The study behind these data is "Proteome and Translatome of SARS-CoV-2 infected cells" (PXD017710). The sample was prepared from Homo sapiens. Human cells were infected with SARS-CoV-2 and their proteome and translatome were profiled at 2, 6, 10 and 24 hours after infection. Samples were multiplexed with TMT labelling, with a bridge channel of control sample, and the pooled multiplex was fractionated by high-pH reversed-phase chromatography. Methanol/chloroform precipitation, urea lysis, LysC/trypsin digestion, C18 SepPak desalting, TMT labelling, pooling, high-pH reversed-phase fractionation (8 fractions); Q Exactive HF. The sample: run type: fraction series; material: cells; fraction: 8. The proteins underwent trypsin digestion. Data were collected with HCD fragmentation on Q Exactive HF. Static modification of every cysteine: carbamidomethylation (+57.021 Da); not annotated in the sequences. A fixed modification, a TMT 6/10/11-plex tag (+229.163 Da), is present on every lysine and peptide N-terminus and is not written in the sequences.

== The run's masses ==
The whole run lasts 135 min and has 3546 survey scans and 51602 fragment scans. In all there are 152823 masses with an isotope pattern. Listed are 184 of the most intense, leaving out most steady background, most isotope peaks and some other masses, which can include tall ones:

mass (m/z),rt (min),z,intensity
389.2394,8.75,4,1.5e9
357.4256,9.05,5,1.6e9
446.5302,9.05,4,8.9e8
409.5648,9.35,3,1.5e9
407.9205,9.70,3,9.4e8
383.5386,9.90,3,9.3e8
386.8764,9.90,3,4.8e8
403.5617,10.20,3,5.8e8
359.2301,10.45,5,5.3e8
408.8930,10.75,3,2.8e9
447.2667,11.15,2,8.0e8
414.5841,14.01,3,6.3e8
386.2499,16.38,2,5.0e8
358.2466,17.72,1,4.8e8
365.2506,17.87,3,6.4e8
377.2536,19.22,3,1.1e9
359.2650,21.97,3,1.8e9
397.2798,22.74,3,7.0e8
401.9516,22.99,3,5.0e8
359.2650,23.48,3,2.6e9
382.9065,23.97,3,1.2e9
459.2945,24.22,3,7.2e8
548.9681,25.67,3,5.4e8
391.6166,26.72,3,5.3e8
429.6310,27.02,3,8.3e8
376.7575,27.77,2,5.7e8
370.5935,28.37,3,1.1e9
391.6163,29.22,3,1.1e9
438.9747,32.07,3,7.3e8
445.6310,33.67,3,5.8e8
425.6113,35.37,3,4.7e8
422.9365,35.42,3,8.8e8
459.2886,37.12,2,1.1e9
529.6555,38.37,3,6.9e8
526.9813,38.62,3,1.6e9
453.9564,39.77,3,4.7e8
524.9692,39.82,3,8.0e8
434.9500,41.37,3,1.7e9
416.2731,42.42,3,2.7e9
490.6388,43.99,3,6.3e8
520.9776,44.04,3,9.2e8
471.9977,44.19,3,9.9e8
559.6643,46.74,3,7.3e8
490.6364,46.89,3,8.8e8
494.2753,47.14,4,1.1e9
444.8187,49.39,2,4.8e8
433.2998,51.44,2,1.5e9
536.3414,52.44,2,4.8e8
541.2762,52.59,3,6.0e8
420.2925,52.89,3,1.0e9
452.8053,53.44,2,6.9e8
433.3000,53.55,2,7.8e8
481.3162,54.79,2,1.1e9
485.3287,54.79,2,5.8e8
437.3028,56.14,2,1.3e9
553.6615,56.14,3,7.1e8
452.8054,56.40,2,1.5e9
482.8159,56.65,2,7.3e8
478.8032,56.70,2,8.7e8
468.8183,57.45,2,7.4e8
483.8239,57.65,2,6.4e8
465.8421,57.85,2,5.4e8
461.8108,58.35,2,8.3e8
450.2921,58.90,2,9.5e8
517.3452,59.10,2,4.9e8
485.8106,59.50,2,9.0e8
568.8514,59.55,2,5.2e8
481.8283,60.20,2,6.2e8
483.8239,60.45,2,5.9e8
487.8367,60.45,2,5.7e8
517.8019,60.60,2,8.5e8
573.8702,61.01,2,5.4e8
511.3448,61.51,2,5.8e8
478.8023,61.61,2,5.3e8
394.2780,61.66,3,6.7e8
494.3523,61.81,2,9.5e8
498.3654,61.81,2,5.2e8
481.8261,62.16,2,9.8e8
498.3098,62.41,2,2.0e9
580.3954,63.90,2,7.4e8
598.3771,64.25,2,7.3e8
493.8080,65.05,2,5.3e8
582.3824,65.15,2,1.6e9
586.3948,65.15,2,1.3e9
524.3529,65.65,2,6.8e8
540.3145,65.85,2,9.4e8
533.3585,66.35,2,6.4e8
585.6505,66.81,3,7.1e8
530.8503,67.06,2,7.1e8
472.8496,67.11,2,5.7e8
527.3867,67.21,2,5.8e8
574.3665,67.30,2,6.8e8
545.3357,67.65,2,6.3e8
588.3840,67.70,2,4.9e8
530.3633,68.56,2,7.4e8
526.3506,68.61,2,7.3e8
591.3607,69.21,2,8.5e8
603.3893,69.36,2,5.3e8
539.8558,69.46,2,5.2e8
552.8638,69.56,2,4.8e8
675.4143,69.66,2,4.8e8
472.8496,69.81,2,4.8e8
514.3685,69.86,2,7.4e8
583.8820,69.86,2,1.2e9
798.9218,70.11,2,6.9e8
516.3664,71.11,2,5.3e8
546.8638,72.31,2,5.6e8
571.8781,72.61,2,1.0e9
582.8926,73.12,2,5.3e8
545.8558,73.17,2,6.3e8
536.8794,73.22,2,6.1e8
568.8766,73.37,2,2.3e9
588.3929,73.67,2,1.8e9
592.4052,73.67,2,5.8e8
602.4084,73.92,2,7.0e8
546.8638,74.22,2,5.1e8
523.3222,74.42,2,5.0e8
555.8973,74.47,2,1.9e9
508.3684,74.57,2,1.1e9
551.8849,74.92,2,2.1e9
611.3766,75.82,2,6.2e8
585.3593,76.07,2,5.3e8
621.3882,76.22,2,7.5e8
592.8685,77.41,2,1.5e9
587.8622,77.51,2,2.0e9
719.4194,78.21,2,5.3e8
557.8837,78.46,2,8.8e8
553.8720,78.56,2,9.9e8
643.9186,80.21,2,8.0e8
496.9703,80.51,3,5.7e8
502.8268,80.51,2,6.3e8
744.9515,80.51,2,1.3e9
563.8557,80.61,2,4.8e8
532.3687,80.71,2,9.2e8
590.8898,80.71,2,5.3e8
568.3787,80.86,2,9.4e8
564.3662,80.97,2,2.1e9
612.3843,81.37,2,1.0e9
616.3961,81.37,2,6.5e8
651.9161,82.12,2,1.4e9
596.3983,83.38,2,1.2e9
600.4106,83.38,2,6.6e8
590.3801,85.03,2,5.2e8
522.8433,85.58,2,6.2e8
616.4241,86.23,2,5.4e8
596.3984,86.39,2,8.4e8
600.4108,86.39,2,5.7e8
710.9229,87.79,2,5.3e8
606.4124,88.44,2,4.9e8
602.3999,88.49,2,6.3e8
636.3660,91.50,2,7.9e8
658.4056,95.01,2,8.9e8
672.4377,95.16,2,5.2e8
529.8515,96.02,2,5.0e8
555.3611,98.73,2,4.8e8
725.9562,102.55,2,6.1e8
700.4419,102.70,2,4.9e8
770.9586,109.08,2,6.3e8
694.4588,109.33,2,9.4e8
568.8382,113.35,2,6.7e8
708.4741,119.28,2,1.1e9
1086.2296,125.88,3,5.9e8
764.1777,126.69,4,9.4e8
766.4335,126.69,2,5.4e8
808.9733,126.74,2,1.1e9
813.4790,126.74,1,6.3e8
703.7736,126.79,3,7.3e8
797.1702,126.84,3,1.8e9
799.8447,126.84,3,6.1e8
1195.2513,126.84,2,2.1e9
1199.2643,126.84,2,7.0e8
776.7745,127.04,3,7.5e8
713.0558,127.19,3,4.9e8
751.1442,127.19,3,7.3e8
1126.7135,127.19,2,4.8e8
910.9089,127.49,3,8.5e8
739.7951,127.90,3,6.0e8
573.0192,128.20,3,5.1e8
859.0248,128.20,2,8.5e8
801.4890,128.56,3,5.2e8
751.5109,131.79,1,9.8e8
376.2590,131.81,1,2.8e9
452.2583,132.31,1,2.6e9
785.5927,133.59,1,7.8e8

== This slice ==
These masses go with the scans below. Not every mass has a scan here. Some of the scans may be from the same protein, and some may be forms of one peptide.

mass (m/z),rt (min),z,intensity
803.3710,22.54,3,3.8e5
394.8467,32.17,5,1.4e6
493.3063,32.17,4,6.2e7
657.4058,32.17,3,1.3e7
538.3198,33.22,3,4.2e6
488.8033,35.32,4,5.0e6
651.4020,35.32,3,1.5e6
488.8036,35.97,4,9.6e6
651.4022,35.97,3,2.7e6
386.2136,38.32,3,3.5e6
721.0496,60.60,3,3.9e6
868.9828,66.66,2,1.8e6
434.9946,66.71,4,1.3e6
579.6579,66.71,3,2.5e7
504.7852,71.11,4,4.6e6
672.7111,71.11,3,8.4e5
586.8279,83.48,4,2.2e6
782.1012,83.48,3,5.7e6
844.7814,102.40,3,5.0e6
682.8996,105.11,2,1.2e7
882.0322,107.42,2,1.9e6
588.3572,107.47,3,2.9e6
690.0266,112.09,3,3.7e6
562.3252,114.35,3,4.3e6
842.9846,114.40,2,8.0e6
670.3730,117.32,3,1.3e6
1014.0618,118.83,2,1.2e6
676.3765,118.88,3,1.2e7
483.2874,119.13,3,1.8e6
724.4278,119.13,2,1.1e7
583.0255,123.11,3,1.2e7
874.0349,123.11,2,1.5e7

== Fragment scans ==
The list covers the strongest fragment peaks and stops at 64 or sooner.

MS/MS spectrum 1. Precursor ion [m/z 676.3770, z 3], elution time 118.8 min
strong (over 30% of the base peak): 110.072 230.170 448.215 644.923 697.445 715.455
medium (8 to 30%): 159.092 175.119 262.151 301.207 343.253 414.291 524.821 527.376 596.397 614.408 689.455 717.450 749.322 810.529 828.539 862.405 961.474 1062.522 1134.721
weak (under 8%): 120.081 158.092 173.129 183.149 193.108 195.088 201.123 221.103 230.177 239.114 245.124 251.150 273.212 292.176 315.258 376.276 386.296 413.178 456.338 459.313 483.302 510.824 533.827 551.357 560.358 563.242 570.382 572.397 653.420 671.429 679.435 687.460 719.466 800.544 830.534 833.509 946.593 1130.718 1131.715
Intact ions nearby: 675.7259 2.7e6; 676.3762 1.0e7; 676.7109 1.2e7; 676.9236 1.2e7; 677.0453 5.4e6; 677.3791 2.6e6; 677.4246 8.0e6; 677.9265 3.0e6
ID: ALLSTLHTVLWDGESR (prob. 99%)
From: Cyclin-G-associated kinase (GAK, O14976)
Interpreted peaks: y(1) at 175.12, y(2) at 262.15, y(4) at 448.22, y(5) at 563.24, y(6) at 749.32, y(7) at 862.41, y(8) at 961.47, y(9) at 1062.52, b(1) at 301.21, b(2) at 414.29, b(3) at 527.38, b(4) at 614.41, b(5) at 715.46, b(6) at 828.54, b(7)^2 at 483.30, b(8)^2 at 533.83, y(1)-17 at 158.09, y(2)-17 at 245.12, b(4)-18 at 596.40, b(5)-18 at 697.45, b(6)-18 at 810.53, b(8)-18^2 at 524.82, a(1) at 273.21, a(2) at 386.30, a(5) at 687.46, a(6) at 800.54, internal LS-28 at 173.13, internal LS at 201.12, internal HT-18 at 221.10, internal HT at 239.11, internal LH at 251.15, Imm-H at 110.07, Imm-W at 159.09, intact tag at 230.17

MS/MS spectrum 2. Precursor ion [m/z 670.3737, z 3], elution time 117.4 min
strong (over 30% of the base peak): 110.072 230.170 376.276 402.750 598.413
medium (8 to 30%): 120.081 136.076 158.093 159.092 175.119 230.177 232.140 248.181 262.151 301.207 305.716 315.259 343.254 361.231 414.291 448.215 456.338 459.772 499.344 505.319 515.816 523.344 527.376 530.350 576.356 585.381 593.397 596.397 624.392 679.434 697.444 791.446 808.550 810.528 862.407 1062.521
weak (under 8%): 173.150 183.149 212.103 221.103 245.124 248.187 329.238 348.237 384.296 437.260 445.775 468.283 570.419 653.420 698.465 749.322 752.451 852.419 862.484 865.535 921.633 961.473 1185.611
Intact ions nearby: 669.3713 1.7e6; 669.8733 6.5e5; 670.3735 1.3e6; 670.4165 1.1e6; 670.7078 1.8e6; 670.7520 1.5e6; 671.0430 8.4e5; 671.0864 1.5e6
Compared with scan 1, this peptide measures about 18.01 Da lighter. Recurring here: scan 1's b(3), y(1), y(2), y(4), y(6), y(7), y(8) and y(9). Moved by the same mass: that scan's b(4) to 596.40, b(5) to 697.44, b(6) to 810.53.
ID: ALLS(-h2o)TLHTVLWDGESR (prob. 80%) or ALLST(-h2o)LHTVLWDGESR (prob. 5%)
From: Cyclin-G-associated kinase (GAK, O14976)
Interpreted peaks (top candidate): y(1) at 175.12, y(2) at 262.15, y(4) at 448.22, y(6) at 749.32, y(7) at 862.41, y(8) at 961.47, y(9) at 1062.52, b(1) at 301.21, b(2) at 414.29, b(3) at 527.38, b(4) at 596.40, b(5) at 697.44, b(6) at 810.53, y(1)-17 at 158.09, y(2)-17 at 245.12, b(5)-18 at 679.43, b(8)-18^2 at 515.82, Imm-H at 110.07, Imm-W at 159.09, intact tag at 230.17

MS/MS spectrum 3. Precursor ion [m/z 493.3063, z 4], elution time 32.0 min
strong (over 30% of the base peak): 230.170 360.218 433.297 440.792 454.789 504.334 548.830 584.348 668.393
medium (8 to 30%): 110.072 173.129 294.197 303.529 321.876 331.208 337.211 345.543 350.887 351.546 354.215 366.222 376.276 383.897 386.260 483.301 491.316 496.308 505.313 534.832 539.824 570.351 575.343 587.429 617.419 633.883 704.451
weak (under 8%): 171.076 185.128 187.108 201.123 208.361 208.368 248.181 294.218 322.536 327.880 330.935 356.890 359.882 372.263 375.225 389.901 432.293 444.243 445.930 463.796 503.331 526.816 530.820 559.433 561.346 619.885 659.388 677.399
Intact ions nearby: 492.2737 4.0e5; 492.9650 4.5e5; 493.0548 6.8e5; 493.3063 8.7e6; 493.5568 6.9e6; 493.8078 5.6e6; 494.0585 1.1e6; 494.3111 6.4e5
ID: KPSHTSAVSIAGK (prob. 99%)
From: Echinoderm microtubule-associated protein-like 4 (EML4, Q9HC35)
Interpreted peaks: y(1) at 376.28, y(2) at 433.30, y(3) at 504.33, y(4) at 617.42, y(5) at 704.45, b(1) at 587.43, b(1)^2 at 294.22, b(3)^2 at 386.26, b(4)^2 at 454.79, b(4)^3 at 303.53, b(5)^2 at 505.31, b(5)^3 at 337.21, b(6)^2 at 548.83, b(6)^3 at 366.22, b(7)^2 at 584.35, b(7)^3 at 389.90, b(8)^2 at 633.88, b(9)^2 at 677.40, b(5)-18^2 at 496.31, b(6)-18^2 at 539.82, b(7)-18^2 at 575.34, b(9)-18^2 at 668.39, a(1) at 559.43, internal SI-28 at 173.13, internal IA at 185.13, internal VS at 187.11, internal SI at 201.12, Imm-H at 110.07, intact tag at 230.17

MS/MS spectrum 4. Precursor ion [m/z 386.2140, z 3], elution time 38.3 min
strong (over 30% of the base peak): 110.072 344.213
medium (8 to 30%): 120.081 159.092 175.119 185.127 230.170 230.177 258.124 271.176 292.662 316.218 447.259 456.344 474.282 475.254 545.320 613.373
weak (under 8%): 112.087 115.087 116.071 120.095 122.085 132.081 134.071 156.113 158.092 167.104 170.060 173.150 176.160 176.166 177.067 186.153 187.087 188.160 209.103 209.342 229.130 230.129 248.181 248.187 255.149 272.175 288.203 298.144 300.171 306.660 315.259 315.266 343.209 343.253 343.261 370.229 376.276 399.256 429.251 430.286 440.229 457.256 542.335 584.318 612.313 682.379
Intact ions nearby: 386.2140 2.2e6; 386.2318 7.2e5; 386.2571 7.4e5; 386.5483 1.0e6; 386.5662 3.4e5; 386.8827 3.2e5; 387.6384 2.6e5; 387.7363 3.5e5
ID: NMHAWLR (prob. 99%)
From: Cyclin-G-associated kinase (GAK, O14976)
Interpreted peaks: y(1) at 175.12, y(2) at 288.20, y(3) at 474.28, y(4) at 545.32, y(5) at 682.38, b(1) at 344.21, b(2) at 475.25, b(3) at 612.31, b(3)^2 at 306.66, y(1)-17 at 158.09, y(2)-17 at 271.18, y(3)-17 at 457.26, y(3)-17^2 at 229.13, b(3)-17^2 at 298.14, a(1) at 316.22, a(2) at 447.26, a(3) at 584.32, internal HA at 209.10, internal AW-28 at 230.13, internal AW at 258.12, internal WL-28 at 272.18, internal WL at 300.17, Imm-H at 110.07, Imm-R-17 at 112.09, Imm-W at 159.09, intact tag at 230.17

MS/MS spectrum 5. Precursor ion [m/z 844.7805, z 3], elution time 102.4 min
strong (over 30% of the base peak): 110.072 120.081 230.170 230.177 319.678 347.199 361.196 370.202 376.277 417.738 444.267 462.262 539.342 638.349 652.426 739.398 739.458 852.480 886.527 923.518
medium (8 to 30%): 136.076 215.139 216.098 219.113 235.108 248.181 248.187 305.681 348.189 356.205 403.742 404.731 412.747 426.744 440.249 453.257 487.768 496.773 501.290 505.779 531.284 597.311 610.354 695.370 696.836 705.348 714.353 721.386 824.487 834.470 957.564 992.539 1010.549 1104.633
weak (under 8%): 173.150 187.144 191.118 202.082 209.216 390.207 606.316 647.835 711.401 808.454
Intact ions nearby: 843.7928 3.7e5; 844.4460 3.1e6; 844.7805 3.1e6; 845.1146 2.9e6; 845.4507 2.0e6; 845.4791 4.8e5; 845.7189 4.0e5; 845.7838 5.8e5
ID: FSTTTSSSGRARAPSPGDYK with an M+1 precursor (prob. 50%)
From: Protein AF-17 (MLLT6, P55198), if the peptide is right
Interpreted peaks: y(1) at 376.28, y(2) at 539.34, y(4) at 711.40, y(4)^2 at 356.21, y(5) at 808.45, y(5)^2 at 404.73, y(7) at 992.54, y(7)^2 at 496.77, y(9)^2 at 610.35, y(4)-18^2 at 347.20, y(7)-18^2 at 487.77, b(11)-18^2 at 647.84, Imm-F at 120.08, Imm-Y at 136.08

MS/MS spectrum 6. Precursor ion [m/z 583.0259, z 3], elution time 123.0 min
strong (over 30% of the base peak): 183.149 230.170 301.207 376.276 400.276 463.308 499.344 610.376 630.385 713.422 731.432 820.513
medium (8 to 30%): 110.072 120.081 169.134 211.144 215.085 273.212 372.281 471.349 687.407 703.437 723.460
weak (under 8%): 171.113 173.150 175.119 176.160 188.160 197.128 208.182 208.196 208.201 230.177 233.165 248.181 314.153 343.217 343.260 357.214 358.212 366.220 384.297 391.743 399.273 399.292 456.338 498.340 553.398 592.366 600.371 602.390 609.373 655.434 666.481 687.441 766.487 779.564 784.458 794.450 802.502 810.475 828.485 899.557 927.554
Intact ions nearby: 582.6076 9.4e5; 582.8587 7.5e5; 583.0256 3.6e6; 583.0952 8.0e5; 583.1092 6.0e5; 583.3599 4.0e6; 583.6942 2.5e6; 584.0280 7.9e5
ID: AVVMTPVPLFSK (prob. 99%)
From: Cyclin-G-associated kinase (GAK, O14976)
Interpreted peaks: y(1) at 376.28, y(2) at 463.31, y(3) at 610.38, y(4) at 723.46, y(5) at 820.51, b(1) at 301.21, b(2) at 400.28, b(3) at 499.34, b(4) at 630.39, b(5) at 731.43, b(6) at 828.49, b(7) at 927.55, y(3)-18 at 592.37, y(5)-18 at 802.50, b(5)-18 at 713.42, b(6)-18 at 810.48, a(1) at 273.21, a(2) at 372.28, a(3) at 471.35, a(4) at 602.39, a(5) at 703.44, a(7) at 899.56, internal PV-28 at 169.13, internal PL-28 at 183.15, internal PV at 197.13, internal PL at 211.14, internal PLF at 358.21, Imm-F at 120.08, intact tag at 230.17

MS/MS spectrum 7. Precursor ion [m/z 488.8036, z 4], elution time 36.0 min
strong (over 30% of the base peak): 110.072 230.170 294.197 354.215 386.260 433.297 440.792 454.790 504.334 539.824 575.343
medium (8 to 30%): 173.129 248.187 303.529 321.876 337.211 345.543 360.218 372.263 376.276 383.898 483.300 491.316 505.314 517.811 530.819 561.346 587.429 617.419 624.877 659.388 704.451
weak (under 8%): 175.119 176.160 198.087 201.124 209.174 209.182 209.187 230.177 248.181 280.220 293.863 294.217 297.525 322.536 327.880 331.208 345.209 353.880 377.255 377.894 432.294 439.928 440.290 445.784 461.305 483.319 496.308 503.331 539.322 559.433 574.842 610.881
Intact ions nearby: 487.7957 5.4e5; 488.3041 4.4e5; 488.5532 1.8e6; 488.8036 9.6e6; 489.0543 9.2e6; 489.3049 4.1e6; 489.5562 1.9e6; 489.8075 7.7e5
Relative to scan 3, the neutral mass is about 18.01 Da lighter. Recurring here: that scan's b(4)^3, b(5)^2, b(5)^3, y(1), y(2), y(3), y(4) and y(5). Shifted by that mass, divided by the ion's charge: that scan's b(6)^2 to 539.82, b(6)^3 to 360.22, b(7)^2 to 575.34, b(7)^3 to 383.90, b(8)^2 to 624.88.
ID: KPSHTS(-h2o)AVSIAGK (prob. 70%) or KPSHT(-h2o)SAVSIAGK (prob. 10%) or KPS(-h2o)HTSAVSIAGK (prob. 10%)
From: Echinoderm microtubule-associated protein-like 4 (EML4, Q9HC35)
Interpreted peaks (top candidate): y(1) at 376.28, y(2) at 433.30, y(3) at 504.33, y(4) at 617.42, y(5) at 704.45, b(1) at 587.43, b(1)^2 at 294.22, b(3)^2 at 386.26, b(4)^2 at 454.79, b(4)^3 at 303.53, b(5)^2 at 505.31, b(5)^3 at 337.21, b(6)^2 at 539.82, b(6)^3 at 360.22, b(7)^2 at 575.34, b(7)^3 at 383.90, b(8)^2 at 624.88, b(3)-18^2 at 377.26, b(4)-18^2 at 445.78, b(5)-18^2 at 496.31, b(6)-18^2 at 530.82, b(9)-18^2 at 659.39, a(1) at 559.43, internal SI-28 at 173.13, internal SI at 201.12, Imm-H at 110.07, intact tag at 230.17

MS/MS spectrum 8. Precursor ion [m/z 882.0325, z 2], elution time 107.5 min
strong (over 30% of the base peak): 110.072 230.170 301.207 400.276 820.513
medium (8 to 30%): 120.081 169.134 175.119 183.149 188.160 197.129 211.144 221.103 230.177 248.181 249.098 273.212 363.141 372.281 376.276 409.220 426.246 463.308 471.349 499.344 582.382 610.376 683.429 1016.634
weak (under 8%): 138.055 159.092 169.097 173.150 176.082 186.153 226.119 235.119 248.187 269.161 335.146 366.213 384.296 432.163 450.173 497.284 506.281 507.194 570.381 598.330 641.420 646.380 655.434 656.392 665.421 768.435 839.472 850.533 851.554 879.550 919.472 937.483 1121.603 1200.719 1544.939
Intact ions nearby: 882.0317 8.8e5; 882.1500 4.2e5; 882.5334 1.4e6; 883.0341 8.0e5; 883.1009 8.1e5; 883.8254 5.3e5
Against scan 6, this peptide measures about 15.99 Da heavier. The peaks in common include that scan's b(1), b(2), b(3), y(1), y(2), y(3) and y(5). Moved by the same mass: that scan's b(4) to 646.38.
ID: AVVM(ox)TPVPLFSK (prob. 99%)
From: Cyclin-G-associated kinase (GAK, O14976)
Interpreted peaks: y(1) at 376.28, y(2) at 463.31, y(3) at 610.38, y(5) at 820.51, y(7) at 1016.63, b(1) at 301.21, b(2) at 400.28, b(3) at 499.34, b(4) at 646.38, y(9)-64 at 1200.72, b(4)-64 at 582.38, b(5)-64 at 683.43, b(7)-64 at 879.55, a(1) at 273.21, a(2) at 372.28, a(3) at 471.35, Imm-F at 120.08, intact tag at 230.17

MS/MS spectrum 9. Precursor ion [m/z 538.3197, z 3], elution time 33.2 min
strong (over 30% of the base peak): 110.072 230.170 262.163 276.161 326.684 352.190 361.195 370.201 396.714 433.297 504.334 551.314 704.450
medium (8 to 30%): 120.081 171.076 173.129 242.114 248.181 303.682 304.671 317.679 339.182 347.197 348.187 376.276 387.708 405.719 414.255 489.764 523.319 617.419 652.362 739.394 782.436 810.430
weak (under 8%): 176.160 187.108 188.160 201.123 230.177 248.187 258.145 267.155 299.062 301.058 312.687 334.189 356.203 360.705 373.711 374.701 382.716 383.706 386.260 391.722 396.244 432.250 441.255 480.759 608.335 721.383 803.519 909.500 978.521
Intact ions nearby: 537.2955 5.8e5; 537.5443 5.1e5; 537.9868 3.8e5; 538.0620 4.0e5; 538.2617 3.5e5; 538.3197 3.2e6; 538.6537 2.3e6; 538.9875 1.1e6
Relative to scan 3, this peptide measures about 357.26 Da lighter. Recurring here: scan 3's y(1), y(2), y(3), y(4) and y(5). Moved by the same mass, divided by the ion's charge: scan 3's b(4)^2 to 276.16 (b(3)^2 here), b(5)^2 to 326.68 (b(4)^2 here), b(6)^2 to 370.20 (b(5)^2 here), b(7)^2 to 405.72 (b(6)^2 here).
ID: PSHTSAVSIAGK (prob. 99%)
From: Echinoderm microtubule-associated protein-like 4 (EML4, Q9HC35)
Interpreted peaks: y(1) at 376.28, y(2) at 433.30, y(3) at 504.33, y(4) at 617.42, y(5) at 704.45, y(6) at 803.52, b(2) at 414.26, b(3) at 551.31, b(3)^2 at 276.16, b(4) at 652.36, b(4)^2 at 326.68, b(5) at 739.39, b(5)^2 at 370.20, b(6) at 810.43, b(6)^2 at 405.72, b(7) at 909.50, b(2)-18 at 396.24, b(3)-18^2 at 267.16, b(4)-18^2 at 317.68, b(5)-18 at 721.38, b(5)-18^2 at 361.20, b(6)-18^2 at 396.71, b(8)-18 at 978.52, b(8)-18^2 at 489.76, a(2) at 386.26, a(3) at 523.32, a(6) at 782.44, internal SI-28 at 173.13, internal VS at 187.11, internal SI at 201.12, internal SAV at 258.15, Imm-H at 110.07, intact tag at 230.17

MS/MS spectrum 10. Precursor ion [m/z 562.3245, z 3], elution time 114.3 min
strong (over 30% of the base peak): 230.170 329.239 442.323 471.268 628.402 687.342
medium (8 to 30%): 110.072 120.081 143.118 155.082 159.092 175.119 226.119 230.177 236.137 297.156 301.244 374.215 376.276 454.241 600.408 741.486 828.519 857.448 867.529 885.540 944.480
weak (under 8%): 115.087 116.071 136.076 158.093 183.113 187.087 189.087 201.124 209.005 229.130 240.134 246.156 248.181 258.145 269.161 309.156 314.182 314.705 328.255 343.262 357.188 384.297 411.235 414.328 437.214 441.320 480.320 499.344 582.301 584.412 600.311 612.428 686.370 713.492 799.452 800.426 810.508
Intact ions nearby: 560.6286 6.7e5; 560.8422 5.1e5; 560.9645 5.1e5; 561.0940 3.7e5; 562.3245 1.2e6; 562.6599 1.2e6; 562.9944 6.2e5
ID: VLWLSGLSEPGAAR (prob. 99%)
From: Cytosolic iron-sulfur assembly component 2A (CIAO2A, Q9H5X1)
Interpreted peaks: y(1) at 175.12, y(2) at 246.16, y(4) at 374.22, y(5) at 471.27, y(5)^2 at 236.14, y(6) at 600.31, y(7) at 687.34, y(8) at 800.43, y(9) at 857.45, y(10) at 944.48, b(1) at 329.24, b(2) at 442.32, b(3) at 628.40, b(4) at 741.49, b(5) at 828.52, b(6) at 885.54, y(1)-17 at 158.09, y(2)-17 at 229.13, y(4)-17 at 357.19, y(5)-17 at 454.24, y(6)-18 at 582.30, b(5)-18 at 810.51, b(6)-18 at 867.53, a(1) at 301.24, a(2) at 414.33, a(3) at 600.41, a(4) at 713.49, internal PG at 155.08, internal LS-18 at 183.11, internal LS at 201.12, internal PGA at 226.12, internal LSG-18 at 240.13, internal LSG at 258.15, internal PGAA at 297.16, Imm-W at 159.09, intact tag at 230.17

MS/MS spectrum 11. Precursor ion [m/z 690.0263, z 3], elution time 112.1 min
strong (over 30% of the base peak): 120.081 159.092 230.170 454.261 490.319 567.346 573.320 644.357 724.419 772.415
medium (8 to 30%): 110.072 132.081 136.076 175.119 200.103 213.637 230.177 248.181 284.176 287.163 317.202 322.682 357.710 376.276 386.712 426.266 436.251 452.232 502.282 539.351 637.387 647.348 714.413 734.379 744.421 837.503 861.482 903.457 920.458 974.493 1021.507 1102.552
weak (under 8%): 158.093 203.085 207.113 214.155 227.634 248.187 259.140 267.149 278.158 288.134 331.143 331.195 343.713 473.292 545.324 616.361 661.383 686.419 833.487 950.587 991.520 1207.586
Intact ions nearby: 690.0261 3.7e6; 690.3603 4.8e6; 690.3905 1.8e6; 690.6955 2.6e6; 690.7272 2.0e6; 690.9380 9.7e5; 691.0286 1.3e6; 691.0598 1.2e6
ID: SHIFFWTWSGNSLTR (prob. 99%)
From: Echinoderm microtubule-associated protein-like 4 (EML4, Q9HC35)
Interpreted peaks: y(1) at 175.12, y(6) at 647.35, y(7) at 734.38, y(8) at 920.46, y(9) at 1021.51, y(10) at 1207.59, b(1) at 317.20, b(2) at 454.26, b(2)^2 at 227.63, b(3) at 567.35, b(3)^2 at 284.18, b(4) at 714.41, b(4)^2 at 357.71, b(5) at 861.48, y(1)-17 at 158.09, y(2)-17 at 259.14, b(2)-18 at 436.25, a(2) at 426.27, a(3) at 539.35, a(4) at 686.42, a(5) at 833.49, internal WT at 288.13, Imm-H at 110.07, Imm-F at 120.08, Imm-W at 159.09, intact tag at 230.17

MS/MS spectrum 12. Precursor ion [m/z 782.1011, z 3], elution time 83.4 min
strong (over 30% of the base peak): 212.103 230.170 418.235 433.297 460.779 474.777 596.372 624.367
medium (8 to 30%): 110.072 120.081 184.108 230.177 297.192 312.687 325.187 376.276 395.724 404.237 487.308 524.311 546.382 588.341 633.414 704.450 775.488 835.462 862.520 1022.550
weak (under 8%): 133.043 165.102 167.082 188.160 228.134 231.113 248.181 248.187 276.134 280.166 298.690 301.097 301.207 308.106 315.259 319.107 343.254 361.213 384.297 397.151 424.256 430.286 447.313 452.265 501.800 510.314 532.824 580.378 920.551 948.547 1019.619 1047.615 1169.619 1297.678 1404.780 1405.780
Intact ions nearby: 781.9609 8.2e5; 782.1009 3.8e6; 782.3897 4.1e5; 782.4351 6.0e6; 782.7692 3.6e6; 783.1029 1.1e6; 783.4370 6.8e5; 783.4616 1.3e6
ID: LSGHPNIVQFCSAASIGK (prob. 99%)
From: Cyclin-G-associated kinase (GAK, O14976)
Interpreted peaks: y(1) at 376.28, y(2) at 433.30, y(3) at 546.38, y(4) at 633.41, y(5) at 704.45, y(6) at 775.49, y(7) at 862.52, y(8) at 1022.55, y(9) at 1169.62, y(10) at 1297.68, b(1) at 343.25, b(2) at 430.29, b(3) at 487.31, b(4) at 624.37, b(4)^2 at 312.69, b(5)^2 at 361.21, b(6) at 835.46, b(6)^2 at 418.24, b(7) at 948.55, b(7)^2 at 474.78, b(8) at 1047.62, b(8)^2 at 524.31, b(9)^2 at 588.34, a(1) at 315.26, a(4) at 596.37, a(7) at 920.55, a(8) at 1019.62, internal PN-28 at 184.11, internal PN at 212.10, internal NI at 228.13, internal QF at 276.13, internal CSA-18 at 301.10, internal FC at 308.11, internal CSA at 319.11, internal PNI at 325.19, internal PNIV at 424.26, Imm-H at 110.07, Imm-F at 120.08, Imm-C(cam) at 133.04, intact tag at 230.17

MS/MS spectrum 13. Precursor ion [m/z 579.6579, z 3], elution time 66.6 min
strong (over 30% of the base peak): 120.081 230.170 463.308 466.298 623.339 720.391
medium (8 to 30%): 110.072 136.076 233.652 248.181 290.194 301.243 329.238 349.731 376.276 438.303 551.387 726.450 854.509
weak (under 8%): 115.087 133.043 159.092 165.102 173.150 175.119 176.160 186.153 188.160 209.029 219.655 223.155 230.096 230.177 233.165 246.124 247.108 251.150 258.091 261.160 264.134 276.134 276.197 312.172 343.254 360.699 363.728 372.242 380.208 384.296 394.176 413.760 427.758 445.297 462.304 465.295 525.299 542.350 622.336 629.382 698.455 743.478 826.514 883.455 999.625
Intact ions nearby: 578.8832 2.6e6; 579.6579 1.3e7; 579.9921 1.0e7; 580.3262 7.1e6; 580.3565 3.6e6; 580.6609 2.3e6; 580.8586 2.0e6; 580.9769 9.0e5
ID: VHLFQYPCSK (prob. 99%)
From: Echinoderm microtubule-associated protein-like 4 (EML4, Q9HC35)
Interpreted peaks: y(1) at 376.28, y(2) at 463.31, y(3) at 623.34, y(3)^2 at 312.17, y(4) at 720.39, y(4)^2 at 360.70, y(5) at 883.46, b(1) at 329.24, b(2) at 466.30, b(2)^2 at 233.65, b(3)^2 at 290.19, b(4) at 726.45, b(4)^2 at 363.73, b(5) at 854.51, b(5)^2 at 427.76, y(2)-18 at 445.30, y(2)-18^2 at 223.16, a(1) at 301.24, a(2) at 438.30, a(3) at 551.39, a(4) at 698.46, a(5) at 826.51, internal PC-28 at 230.10, internal LF-28 at 233.17, internal HL at 251.15, internal PC at 258.09, internal LF at 261.16, internal FQ at 276.13, Imm-H at 110.07, Imm-F at 120.08, Imm-C(cam) at 133.04, Imm-Y at 136.08, intact tag at 230.17

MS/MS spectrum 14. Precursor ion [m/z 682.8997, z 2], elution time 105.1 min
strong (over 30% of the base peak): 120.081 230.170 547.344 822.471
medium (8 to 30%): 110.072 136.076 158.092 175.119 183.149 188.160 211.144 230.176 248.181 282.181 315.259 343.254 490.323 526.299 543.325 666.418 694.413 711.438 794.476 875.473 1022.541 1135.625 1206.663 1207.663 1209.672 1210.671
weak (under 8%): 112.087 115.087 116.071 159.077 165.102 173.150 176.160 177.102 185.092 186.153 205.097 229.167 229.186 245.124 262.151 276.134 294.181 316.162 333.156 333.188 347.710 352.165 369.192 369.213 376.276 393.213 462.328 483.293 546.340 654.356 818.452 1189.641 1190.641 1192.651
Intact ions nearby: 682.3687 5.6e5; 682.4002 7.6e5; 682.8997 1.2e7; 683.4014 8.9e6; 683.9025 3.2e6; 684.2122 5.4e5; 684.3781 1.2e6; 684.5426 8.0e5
ID: LFGFQPLASR (prob. 99%)
From: 4-hydroxyphenylpyruvate dioxygenase-like protein (HPDL, Q96IR7)
Interpreted peaks: y(1) at 175.12, y(2) at 262.15, y(3) at 333.19, y(5) at 543.33, y(7) at 818.45, y(8) at 875.47, y(9) at 1022.54, b(1) at 343.25, b(2) at 490.32, b(3) at 547.34, b(4) at 694.41, b(5) at 822.47, y(1)-17 at 158.09, y(2)-17 at 245.12, y(3)-17 at 316.16, y(5)-17 at 526.30, y(6)-17 at 654.36, a(1) at 315.26, a(2) at 462.33, a(4) at 666.42, a(5) at 794.48, internal AS at 159.08, internal FG-28 at 177.10, internal PL-28 at 183.15, internal FG at 205.10, internal PL at 211.14, internal FQ at 276.13, internal PLA at 282.18, internal GFQ at 333.16, internal FGF at 352.17, internal PLAS at 369.21, Imm-R-17 at 112.09, Imm-F at 120.08, intact tag at 230.17

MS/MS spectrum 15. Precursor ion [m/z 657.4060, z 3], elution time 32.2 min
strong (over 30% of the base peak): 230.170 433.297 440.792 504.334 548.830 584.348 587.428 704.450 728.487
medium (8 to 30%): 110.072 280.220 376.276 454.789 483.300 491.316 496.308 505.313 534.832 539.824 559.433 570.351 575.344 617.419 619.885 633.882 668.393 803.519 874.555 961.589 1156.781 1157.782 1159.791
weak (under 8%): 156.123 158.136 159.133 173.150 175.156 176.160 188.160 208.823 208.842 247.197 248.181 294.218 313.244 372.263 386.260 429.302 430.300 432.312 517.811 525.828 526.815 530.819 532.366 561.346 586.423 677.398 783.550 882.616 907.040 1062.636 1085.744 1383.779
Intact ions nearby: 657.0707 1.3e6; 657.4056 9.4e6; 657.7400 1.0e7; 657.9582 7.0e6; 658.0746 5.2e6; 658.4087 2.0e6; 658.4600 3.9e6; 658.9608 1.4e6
Same neutral mass as scan 3, at another charge and at about the same time. Recurring here: scan 3's b(7)^2, b(8)^2, b(9)^2, y(1), y(2), y(3), y(4) and y(5).
ID: KPSHTSAVSIAGK (prob. 99%)
From: Echinoderm microtubule-associated protein-like 4 (EML4, Q9HC35)
Interpreted peaks: y(1) at 376.28, y(2) at 433.30, y(3) at 504.33, y(4) at 617.42, y(5) at 704.45, y(6) at 803.52, y(7) at 874.56, y(8) at 961.59, y(9) at 1062.64, y(12) at 1383.78, b(1) at 587.43, b(1)^2 at 294.22, b(3)^2 at 386.26, b(4)^2 at 454.79, b(5)^2 at 505.31, b(6)^2 at 548.83, b(7)^2 at 584.35, b(8)^2 at 633.88, b(9)^2 at 677.40, b(5)-18^2 at 496.31, b(6)-18^2 at 539.82, b(7)-18^2 at 575.34, b(9)-18^2 at 668.39, a(1) at 559.43, Imm-H at 110.07, intact tag at 230.17

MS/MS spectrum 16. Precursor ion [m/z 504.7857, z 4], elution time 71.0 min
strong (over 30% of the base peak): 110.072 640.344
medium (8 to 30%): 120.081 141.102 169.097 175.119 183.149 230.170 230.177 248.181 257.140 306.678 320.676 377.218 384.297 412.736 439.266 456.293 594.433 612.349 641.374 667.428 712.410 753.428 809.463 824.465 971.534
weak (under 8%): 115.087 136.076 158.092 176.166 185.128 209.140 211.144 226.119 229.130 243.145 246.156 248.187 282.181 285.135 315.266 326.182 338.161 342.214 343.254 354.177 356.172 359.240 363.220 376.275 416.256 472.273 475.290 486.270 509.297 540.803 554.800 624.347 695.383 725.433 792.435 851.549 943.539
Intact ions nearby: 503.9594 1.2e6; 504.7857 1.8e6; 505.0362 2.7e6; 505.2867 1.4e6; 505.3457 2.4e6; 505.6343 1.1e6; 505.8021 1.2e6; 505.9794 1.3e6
ID: LCHIAFHVPAGQPLAR (prob. 99%)
From: 4-hydroxyphenylpyruvate dioxygenase-like protein (HPDL, Q96IR7)
Interpreted peaks: y(1) at 175.12, y(2) at 246.16, y(3) at 359.24, y(4) at 456.29, y(6) at 641.37, y(7) at 712.41, y(8) at 809.46, b(1) at 343.25, b(3) at 640.34, b(3)^2 at 320.68, b(4) at 753.43, b(4)^2 at 377.22, b(5) at 824.47, b(5)^2 at 412.74, b(6) at 971.53, b(6)^2 at 486.27, b(7)^2 at 554.80, y(1)-17 at 158.09, y(2)-17 at 229.13, y(3)-17 at 342.21, y(4)-17 at 439.27, y(6)-17 at 624.35, y(7)-17 at 695.38, y(8)-17 at 792.44, a(2) at 475.29, a(3) at 612.35, a(4) at 725.43, a(6) at 943.54, internal PA-28 at 141.10, internal PA at 169.10, internal PL-28 at 183.15, internal IA at 185.13, internal PL at 211.14, internal QP at 226.12, internal FH-28 at 257.14, internal PLA at 282.18, internal FH at 285.14, internal PAGQ at 354.18, internal AFH at 356.17, Imm-H at 110.07, Imm-F at 120.08, intact tag at 230.17

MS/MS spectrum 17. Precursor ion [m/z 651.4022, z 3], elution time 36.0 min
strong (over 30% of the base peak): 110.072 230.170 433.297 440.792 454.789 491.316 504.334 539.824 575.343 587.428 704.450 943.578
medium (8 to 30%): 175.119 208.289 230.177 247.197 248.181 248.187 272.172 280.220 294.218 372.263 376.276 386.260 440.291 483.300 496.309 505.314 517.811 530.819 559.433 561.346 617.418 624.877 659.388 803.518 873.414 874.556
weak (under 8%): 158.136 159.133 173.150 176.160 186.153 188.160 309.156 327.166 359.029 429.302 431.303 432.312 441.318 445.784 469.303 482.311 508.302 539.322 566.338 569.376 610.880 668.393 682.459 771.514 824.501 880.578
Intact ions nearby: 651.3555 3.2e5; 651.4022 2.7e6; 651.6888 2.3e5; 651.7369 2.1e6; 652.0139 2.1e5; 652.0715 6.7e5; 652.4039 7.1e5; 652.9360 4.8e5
Relative to scan 3, the neutral mass is about 18.01 Da lighter. Shared peaks include that scan's b(3)^2, b(4)^2, b(5)^2, y(1), y(2), y(3), y(4) and y(5). Moved by the same mass, divided by the ion's charge: that scan's b(6)^2 to 539.82, b(7)^2 to 575.34, b(8)^2 to 624.88, b(9)^2 to 668.39.
ID: KPSHTS(-h2o)AVSIAGK (prob. 90%)
From: Echinoderm microtubule-associated protein-like 4 (EML4, Q9HC35)
Interpreted peaks: y(1) at 376.28, y(2) at 433.30, y(3) at 504.33, y(4) at 617.42, y(5) at 704.45, y(6) at 803.52, y(7) at 874.56, y(8) at 943.58, b(1) at 587.43, b(1)^2 at 294.22, b(3) at 771.51, b(3)^2 at 386.26, b(4)^2 at 454.79, b(5)^2 at 505.31, b(6)^2 at 539.82, b(7)^2 at 575.34, b(8)^2 at 624.88, b(9)^2 at 668.39, b(4)-18^2 at 445.78, b(5)-18^2 at 496.31, b(6)-18^2 at 530.82, b(7)-18^2 at 566.34, b(9)-18^2 at 659.39, a(1) at 559.43, internal S(-h2o)AVS at 327.17, Imm-H at 110.07, intact tag at 230.17

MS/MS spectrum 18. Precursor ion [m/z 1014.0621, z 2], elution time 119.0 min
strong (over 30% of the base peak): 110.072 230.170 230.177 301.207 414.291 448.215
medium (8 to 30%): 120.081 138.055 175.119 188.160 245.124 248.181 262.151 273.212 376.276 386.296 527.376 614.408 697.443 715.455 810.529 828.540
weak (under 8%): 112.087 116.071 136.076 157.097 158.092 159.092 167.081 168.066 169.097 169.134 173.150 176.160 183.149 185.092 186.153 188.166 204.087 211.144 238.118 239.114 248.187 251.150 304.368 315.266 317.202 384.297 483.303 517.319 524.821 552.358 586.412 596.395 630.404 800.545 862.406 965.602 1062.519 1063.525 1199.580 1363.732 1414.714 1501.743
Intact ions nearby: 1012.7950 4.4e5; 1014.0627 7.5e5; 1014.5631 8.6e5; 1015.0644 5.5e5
The same neutral mass as scan 1, in a different charge state and at about the same time. The peaks in common include that scan's b(4), b(5), b(6), y(1), y(2), y(4), y(7) and y(9).
ID: ALLSTLHTVLWDGESR (prob. 99%)
From: Cyclin-G-associated kinase (GAK, O14976)
Interpreted peaks: y(1) at 175.12, y(2) at 262.15, y(4) at 448.22, y(7) at 862.41, y(9) at 1062.52, y(10) at 1199.58, b(1) at 301.21, b(2) at 414.29, b(3) at 527.38, b(4) at 614.41, b(5) at 715.46, b(6) at 828.54, b(7) at 965.60, y(1)-17 at 158.09, y(2)-17 at 245.12, b(4)-18 at 596.40, b(5)-18 at 697.44, b(6)-18 at 810.53, b(8)-18^2 at 524.82, a(1) at 273.21, a(2) at 386.30, a(4) at 586.41, a(6) at 800.55, internal HT at 239.11, internal LH at 251.15, Imm-H at 110.07, Imm-R-17 at 112.09, Imm-W at 159.09, intact tag at 230.17, y(9) 13C at 1063.53

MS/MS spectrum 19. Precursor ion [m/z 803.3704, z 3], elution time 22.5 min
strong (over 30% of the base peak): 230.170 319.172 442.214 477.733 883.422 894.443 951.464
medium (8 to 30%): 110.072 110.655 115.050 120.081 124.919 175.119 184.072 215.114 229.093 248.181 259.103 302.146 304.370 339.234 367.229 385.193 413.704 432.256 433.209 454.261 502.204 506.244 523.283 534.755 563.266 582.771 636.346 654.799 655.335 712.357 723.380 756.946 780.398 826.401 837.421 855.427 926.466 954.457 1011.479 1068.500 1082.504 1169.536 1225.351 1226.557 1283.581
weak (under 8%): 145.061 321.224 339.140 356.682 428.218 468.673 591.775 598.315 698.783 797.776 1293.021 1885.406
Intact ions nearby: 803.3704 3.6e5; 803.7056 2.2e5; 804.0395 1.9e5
ID: HSSGGGGGGAGGGGGSMGGGGSGFISGR (prob. 99%)
From: Protein AF-17 (MLLT6, P55198)
Interpreted peaks: y(1) at 175.12, y(3) at 319.17, y(4) at 432.26, y(6) at 636.35, y(7) at 723.38, y(8) at 780.40, y(9) at 837.42, y(10) at 894.44, y(11) at 951.46, y(12) at 1082.50, y(13) at 1169.54, y(14) at 1226.56, y(15) at 1283.58, b(1) at 367.23, b(2) at 454.26, b(4) at 598.32, b(5) at 655.34, b(6) at 712.36, b(6)^2 at 356.68, b(7)^2 at 385.19, b(8) at 826.40, b(8)^2 at 413.70, b(9) at 883.42, b(9)^2 at 442.21, b(10) at 954.46, b(10)^2 at 477.73, b(11) at 1011.48, b(11)^2 at 506.24, b(12) at 1068.50, b(12)^2 at 534.76, b(13)^2 at 563.27, b(14)^2 at 591.78, y(2)-17 at 215.11, y(3)-17 at 302.15, b(3)-18 at 523.28, b(9)-18^2 at 433.21, b(14)-18^2 at 582.77, b(16)-18^2 at 654.80, a(1) at 339.23, a(9) at 855.43, a(10) at 926.47, internal GG at 115.05, internal SG at 145.06, internal GGGG at 229.09, internal SGGG at 259.10, Imm-H at 110.07, Imm-F at 120.08, intact tag at 230.17

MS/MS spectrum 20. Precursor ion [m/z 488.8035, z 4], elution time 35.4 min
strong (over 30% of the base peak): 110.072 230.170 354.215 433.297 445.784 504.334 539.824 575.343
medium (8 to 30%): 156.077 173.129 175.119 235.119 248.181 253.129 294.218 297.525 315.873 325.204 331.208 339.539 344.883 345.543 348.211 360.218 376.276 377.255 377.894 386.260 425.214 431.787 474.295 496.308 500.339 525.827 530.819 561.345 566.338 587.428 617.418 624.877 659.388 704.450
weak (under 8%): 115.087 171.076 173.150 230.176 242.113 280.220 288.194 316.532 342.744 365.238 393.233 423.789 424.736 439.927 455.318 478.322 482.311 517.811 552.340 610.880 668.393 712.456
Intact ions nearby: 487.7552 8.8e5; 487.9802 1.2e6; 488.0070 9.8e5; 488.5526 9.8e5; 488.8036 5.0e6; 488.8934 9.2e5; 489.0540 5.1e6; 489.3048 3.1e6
The same neutral mass as scan 17, in a different charge state. A modification may sit on another residue here, which would move the fragments between the two sites. Recurring here: that scan's b(7)^2, b(8)^2, b(9)^2, y(1), y(2), y(3), y(4) and y(5).
ID: KPS(-h2o)HTSAVSIAGK (prob. 85%)
From: Echinoderm microtubule-associated protein-like 4 (EML4, Q9HC35)
Interpreted peaks: y(1) at 376.28, y(2) at 433.30, y(3) at 504.33, y(4) at 617.42, y(5) at 704.45, b(1) at 587.43, b(1)^2 at 294.22, b(2)^2 at 342.74, b(3)^2 at 377.26, b(4)^2 at 445.78, b(4)^3 at 297.53, b(5)^2 at 496.31, b(5)^3 at 331.21, b(6)^2 at 539.82, b(6)^3 at 360.22, b(7)^2 at 575.34, b(8)^2 at 624.88, b(9)^2 at 668.39, b(6)-18^2 at 530.82, b(7)-18^2 at 566.34, b(9)-18^2 at 659.39, Imm-H at 110.07, intact tag at 230.17

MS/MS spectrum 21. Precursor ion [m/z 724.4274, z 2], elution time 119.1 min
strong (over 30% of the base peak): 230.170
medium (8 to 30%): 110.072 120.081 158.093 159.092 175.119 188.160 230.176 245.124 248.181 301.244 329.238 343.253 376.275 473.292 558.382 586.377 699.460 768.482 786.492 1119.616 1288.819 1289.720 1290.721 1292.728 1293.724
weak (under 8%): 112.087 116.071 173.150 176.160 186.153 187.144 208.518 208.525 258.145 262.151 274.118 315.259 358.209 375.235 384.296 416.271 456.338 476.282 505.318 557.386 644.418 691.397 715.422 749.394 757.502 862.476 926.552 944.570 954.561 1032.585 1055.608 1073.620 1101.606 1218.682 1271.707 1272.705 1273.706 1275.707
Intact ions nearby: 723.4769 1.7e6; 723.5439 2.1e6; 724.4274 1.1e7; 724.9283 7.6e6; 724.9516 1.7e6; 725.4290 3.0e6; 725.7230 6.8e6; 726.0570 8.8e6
ID: VSGLLSWTLSR (prob. 99%)
From: Cytosolic iron-sulfur assembly component 2A (CIAO2A, Q9H5X1)
Interpreted peaks: y(1) at 175.12, y(2) at 262.15, y(3) at 375.24, y(4) at 476.28, y(6) at 749.39, y(7) at 862.48, y(9) at 1032.59, y(10) at 1119.62, b(1) at 329.24, b(2) at 416.27, b(3) at 473.29, b(4) at 586.38, b(5) at 699.46, b(6) at 786.49, b(8) at 1073.62, y(1)-17 at 158.09, y(2)-17 at 245.12, y(3)-17 at 358.21, y(10)-18 at 1101.61, b(6)-18 at 768.48, b(7)-18 at 954.56, b(8)-18 at 1055.61, a(1) at 301.24, a(4) at 558.38, precursor-18^2 at 715.42, internal SGL at 258.15, Imm-R-17 at 112.09, Imm-W at 159.09, intact tag at 230.17

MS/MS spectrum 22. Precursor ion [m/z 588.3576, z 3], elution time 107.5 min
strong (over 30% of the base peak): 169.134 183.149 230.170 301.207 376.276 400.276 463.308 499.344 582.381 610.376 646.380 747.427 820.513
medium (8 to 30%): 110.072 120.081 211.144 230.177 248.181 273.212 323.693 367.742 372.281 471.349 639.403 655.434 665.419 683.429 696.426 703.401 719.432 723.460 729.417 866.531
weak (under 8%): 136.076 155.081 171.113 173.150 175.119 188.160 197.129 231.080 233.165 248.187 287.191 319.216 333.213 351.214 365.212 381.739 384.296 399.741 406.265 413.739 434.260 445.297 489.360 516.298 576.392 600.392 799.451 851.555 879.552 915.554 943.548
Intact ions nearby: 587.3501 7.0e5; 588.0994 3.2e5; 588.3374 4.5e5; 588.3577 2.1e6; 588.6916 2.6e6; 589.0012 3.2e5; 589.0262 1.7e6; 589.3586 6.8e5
The same neutral mass as scan 8, at another charge and at about the same time. The peaks in common include that scan's b(1), b(2), b(3), b(4), y(1), y(2), y(3) and y(5).
ID: AVVM(ox)TPVPLFSK (prob. 99%)
From: Cyclin-G-associated kinase (GAK, O14976)
Interpreted peaks: y(1) at 376.28, y(2) at 463.31, y(3) at 610.38, y(4) at 723.46, y(5) at 820.51, b(1) at 301.21, b(2) at 400.28, b(3) at 499.34, b(4) at 646.38, b(5) at 747.43, b(7) at 943.55, y(2)-18 at 445.30, b(4)-64 at 582.38, b(5)-64 at 683.43, b(5)-18 at 729.42, b(7)-64 at 879.55, a(1) at 273.21, a(2) at 372.28, a(3) at 471.35, a(5) at 719.43, a(7) at 915.55, internal PV-28 at 169.13, internal PL-28 at 183.15, internal PV at 197.13, internal PL at 211.14, Imm-F at 120.08, intact tag at 230.17

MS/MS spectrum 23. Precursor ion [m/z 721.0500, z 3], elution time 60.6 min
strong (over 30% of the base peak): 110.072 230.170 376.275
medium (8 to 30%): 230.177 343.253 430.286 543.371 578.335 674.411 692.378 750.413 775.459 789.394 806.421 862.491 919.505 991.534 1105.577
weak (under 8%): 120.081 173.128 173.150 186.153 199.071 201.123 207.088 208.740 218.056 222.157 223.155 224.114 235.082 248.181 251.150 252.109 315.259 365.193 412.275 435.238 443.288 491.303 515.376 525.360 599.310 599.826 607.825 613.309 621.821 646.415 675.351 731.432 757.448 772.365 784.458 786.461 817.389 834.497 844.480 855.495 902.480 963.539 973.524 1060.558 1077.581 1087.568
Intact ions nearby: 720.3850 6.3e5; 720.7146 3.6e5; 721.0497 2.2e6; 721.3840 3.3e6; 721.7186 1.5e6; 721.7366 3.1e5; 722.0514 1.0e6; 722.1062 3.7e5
ID: LSIMTSENHLNNSDK (prob. 99%)
From: Fermitin family homolog 2 (FERMT2, Q96AC1)
Interpreted peaks: y(1) at 376.28, y(2) at 491.30, y(3) at 578.34, y(4) at 692.38, y(5) at 806.42, y(6) at 919.51, b(1) at 343.25, b(2) at 430.29, b(3) at 543.37, b(4) at 674.41, b(5) at 775.46, b(6) at 862.49, b(7) at 991.53, b(8) at 1105.58, b(9)^2 at 621.82, y(4)-17 at 675.35, y(5)-17 at 789.39, y(6)-17 at 902.48, b(2)-18 at 412.28, b(3)-18 at 525.36, b(5)-18 at 757.45, b(6)-18 at 844.48, b(7)-18 at 973.52, b(8)-18 at 1087.57, b(9)-17^2 at 613.31, a(1) at 315.26, a(3) at 515.38, a(4) at 646.42, a(6) at 834.50, a(7) at 963.54, a(8) at 1077.58, internal SI-28 at 173.13, internal SI at 201.12, internal HL-28 at 223.16, internal NH-28 at 224.11, internal HL at 251.15, internal NH at 252.11, internal NHL at 365.19, Imm-H at 110.07, intact tag at 230.17

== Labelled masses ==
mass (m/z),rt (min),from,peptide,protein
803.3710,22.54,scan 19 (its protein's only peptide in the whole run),HSSGGGGGGAGGGGGSMGGGGSGFISGR,MLLT6 (rests on one peptide)
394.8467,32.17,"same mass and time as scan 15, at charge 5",KPSHTSAVSIAGK,EML4
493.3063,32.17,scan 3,KPSHTSAVSIAGK,EML4
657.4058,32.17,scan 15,KPSHTSAVSIAGK,EML4
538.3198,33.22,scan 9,PSHTSAVSIAGK,EML4
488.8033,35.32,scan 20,KPS(-h2o)HTSAVSIAGK,EML4
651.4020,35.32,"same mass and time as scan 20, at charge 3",KPS(-h2o)HTSAVSIAGK,EML4
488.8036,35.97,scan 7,KPSHTS(-h2o)AVSIAGK (site uncertain),EML4
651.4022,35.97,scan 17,KPSHTS(-h2o)AVSIAGK,EML4
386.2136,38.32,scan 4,NMHAWLR,GAK
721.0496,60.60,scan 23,LSIMTSENHLNNSDK,FERMT2
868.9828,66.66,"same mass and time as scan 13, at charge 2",VHLFQYPCSK,EML4
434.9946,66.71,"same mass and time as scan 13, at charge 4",VHLFQYPCSK,EML4
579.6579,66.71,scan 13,VHLFQYPCSK,EML4
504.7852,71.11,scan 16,LCHIAFHVPAGQPLAR,HPDL
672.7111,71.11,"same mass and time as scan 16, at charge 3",LCHIAFHVPAGQPLAR,HPDL
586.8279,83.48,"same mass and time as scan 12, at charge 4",LSGHPNIVQFCSAASIGK,GAK
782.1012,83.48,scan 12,LSGHPNIVQFCSAASIGK,GAK
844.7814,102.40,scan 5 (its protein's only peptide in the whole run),FSTTTSSSGRARAPSPGDYK with an M+1 precursor (only a guess),"MLLT6, if the peptide is right (rests on one peptide)"
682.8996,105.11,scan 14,LFGFQPLASR,HPDL
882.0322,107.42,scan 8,AVVM(ox)TPVPLFSK,GAK
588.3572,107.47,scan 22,AVVM(ox)TPVPLFSK,GAK
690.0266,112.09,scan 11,SHIFFWTWSGNSLTR,EML4
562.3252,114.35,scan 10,VLWLSGLSEPGAAR,CIAO2A
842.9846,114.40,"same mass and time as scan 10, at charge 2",VLWLSGLSEPGAAR,CIAO2A
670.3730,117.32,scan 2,ALLS(-h2o)TLHTVLWDGESR (site uncertain),GAK
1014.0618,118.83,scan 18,ALLSTLHTVLWDGESR,GAK
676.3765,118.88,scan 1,ALLSTLHTVLWDGESR,GAK
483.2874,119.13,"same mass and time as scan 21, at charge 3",VSGLLSWTLSR,CIAO2A
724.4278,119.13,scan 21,VSGLLSWTLSR,CIAO2A
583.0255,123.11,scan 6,AVVMTPVPLFSK,GAK
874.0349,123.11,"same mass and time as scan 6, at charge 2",AVVMTPVPLFSK,GAK

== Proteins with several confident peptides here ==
- Scans 1, 2, 4, 6, 8, 12, 18 and 22: 4 peptides of Cyclin-G-associated kinase (GAK, O14976). These scans cover residues 92-109, 491-497, 579-590 and 1233-1248 of its 1311 residues.
- Scans 3, 7, 9, 11, 13, 15, 17 and 20: 4 peptides of Echinoderm microtubule-associated protein-like 4 (EML4, Q9HC35). These scans cover residues 92-104, 431-445 and 813-822 of its 981 residues.
- Scans 10 and 21: 2 peptides of Cytosolic iron-sulfur assembly component 2A (CIAO2A, Q9H5X1). These scans cover residues 4-28 of its 160 residues.
- Scans 14 and 16: 2 peptides of 4-hydroxyphenylpyruvate dioxygenase-like protein (HPDL, Q96IR7). These scans cover residues 8-23 and 28-37 of its 371 residues.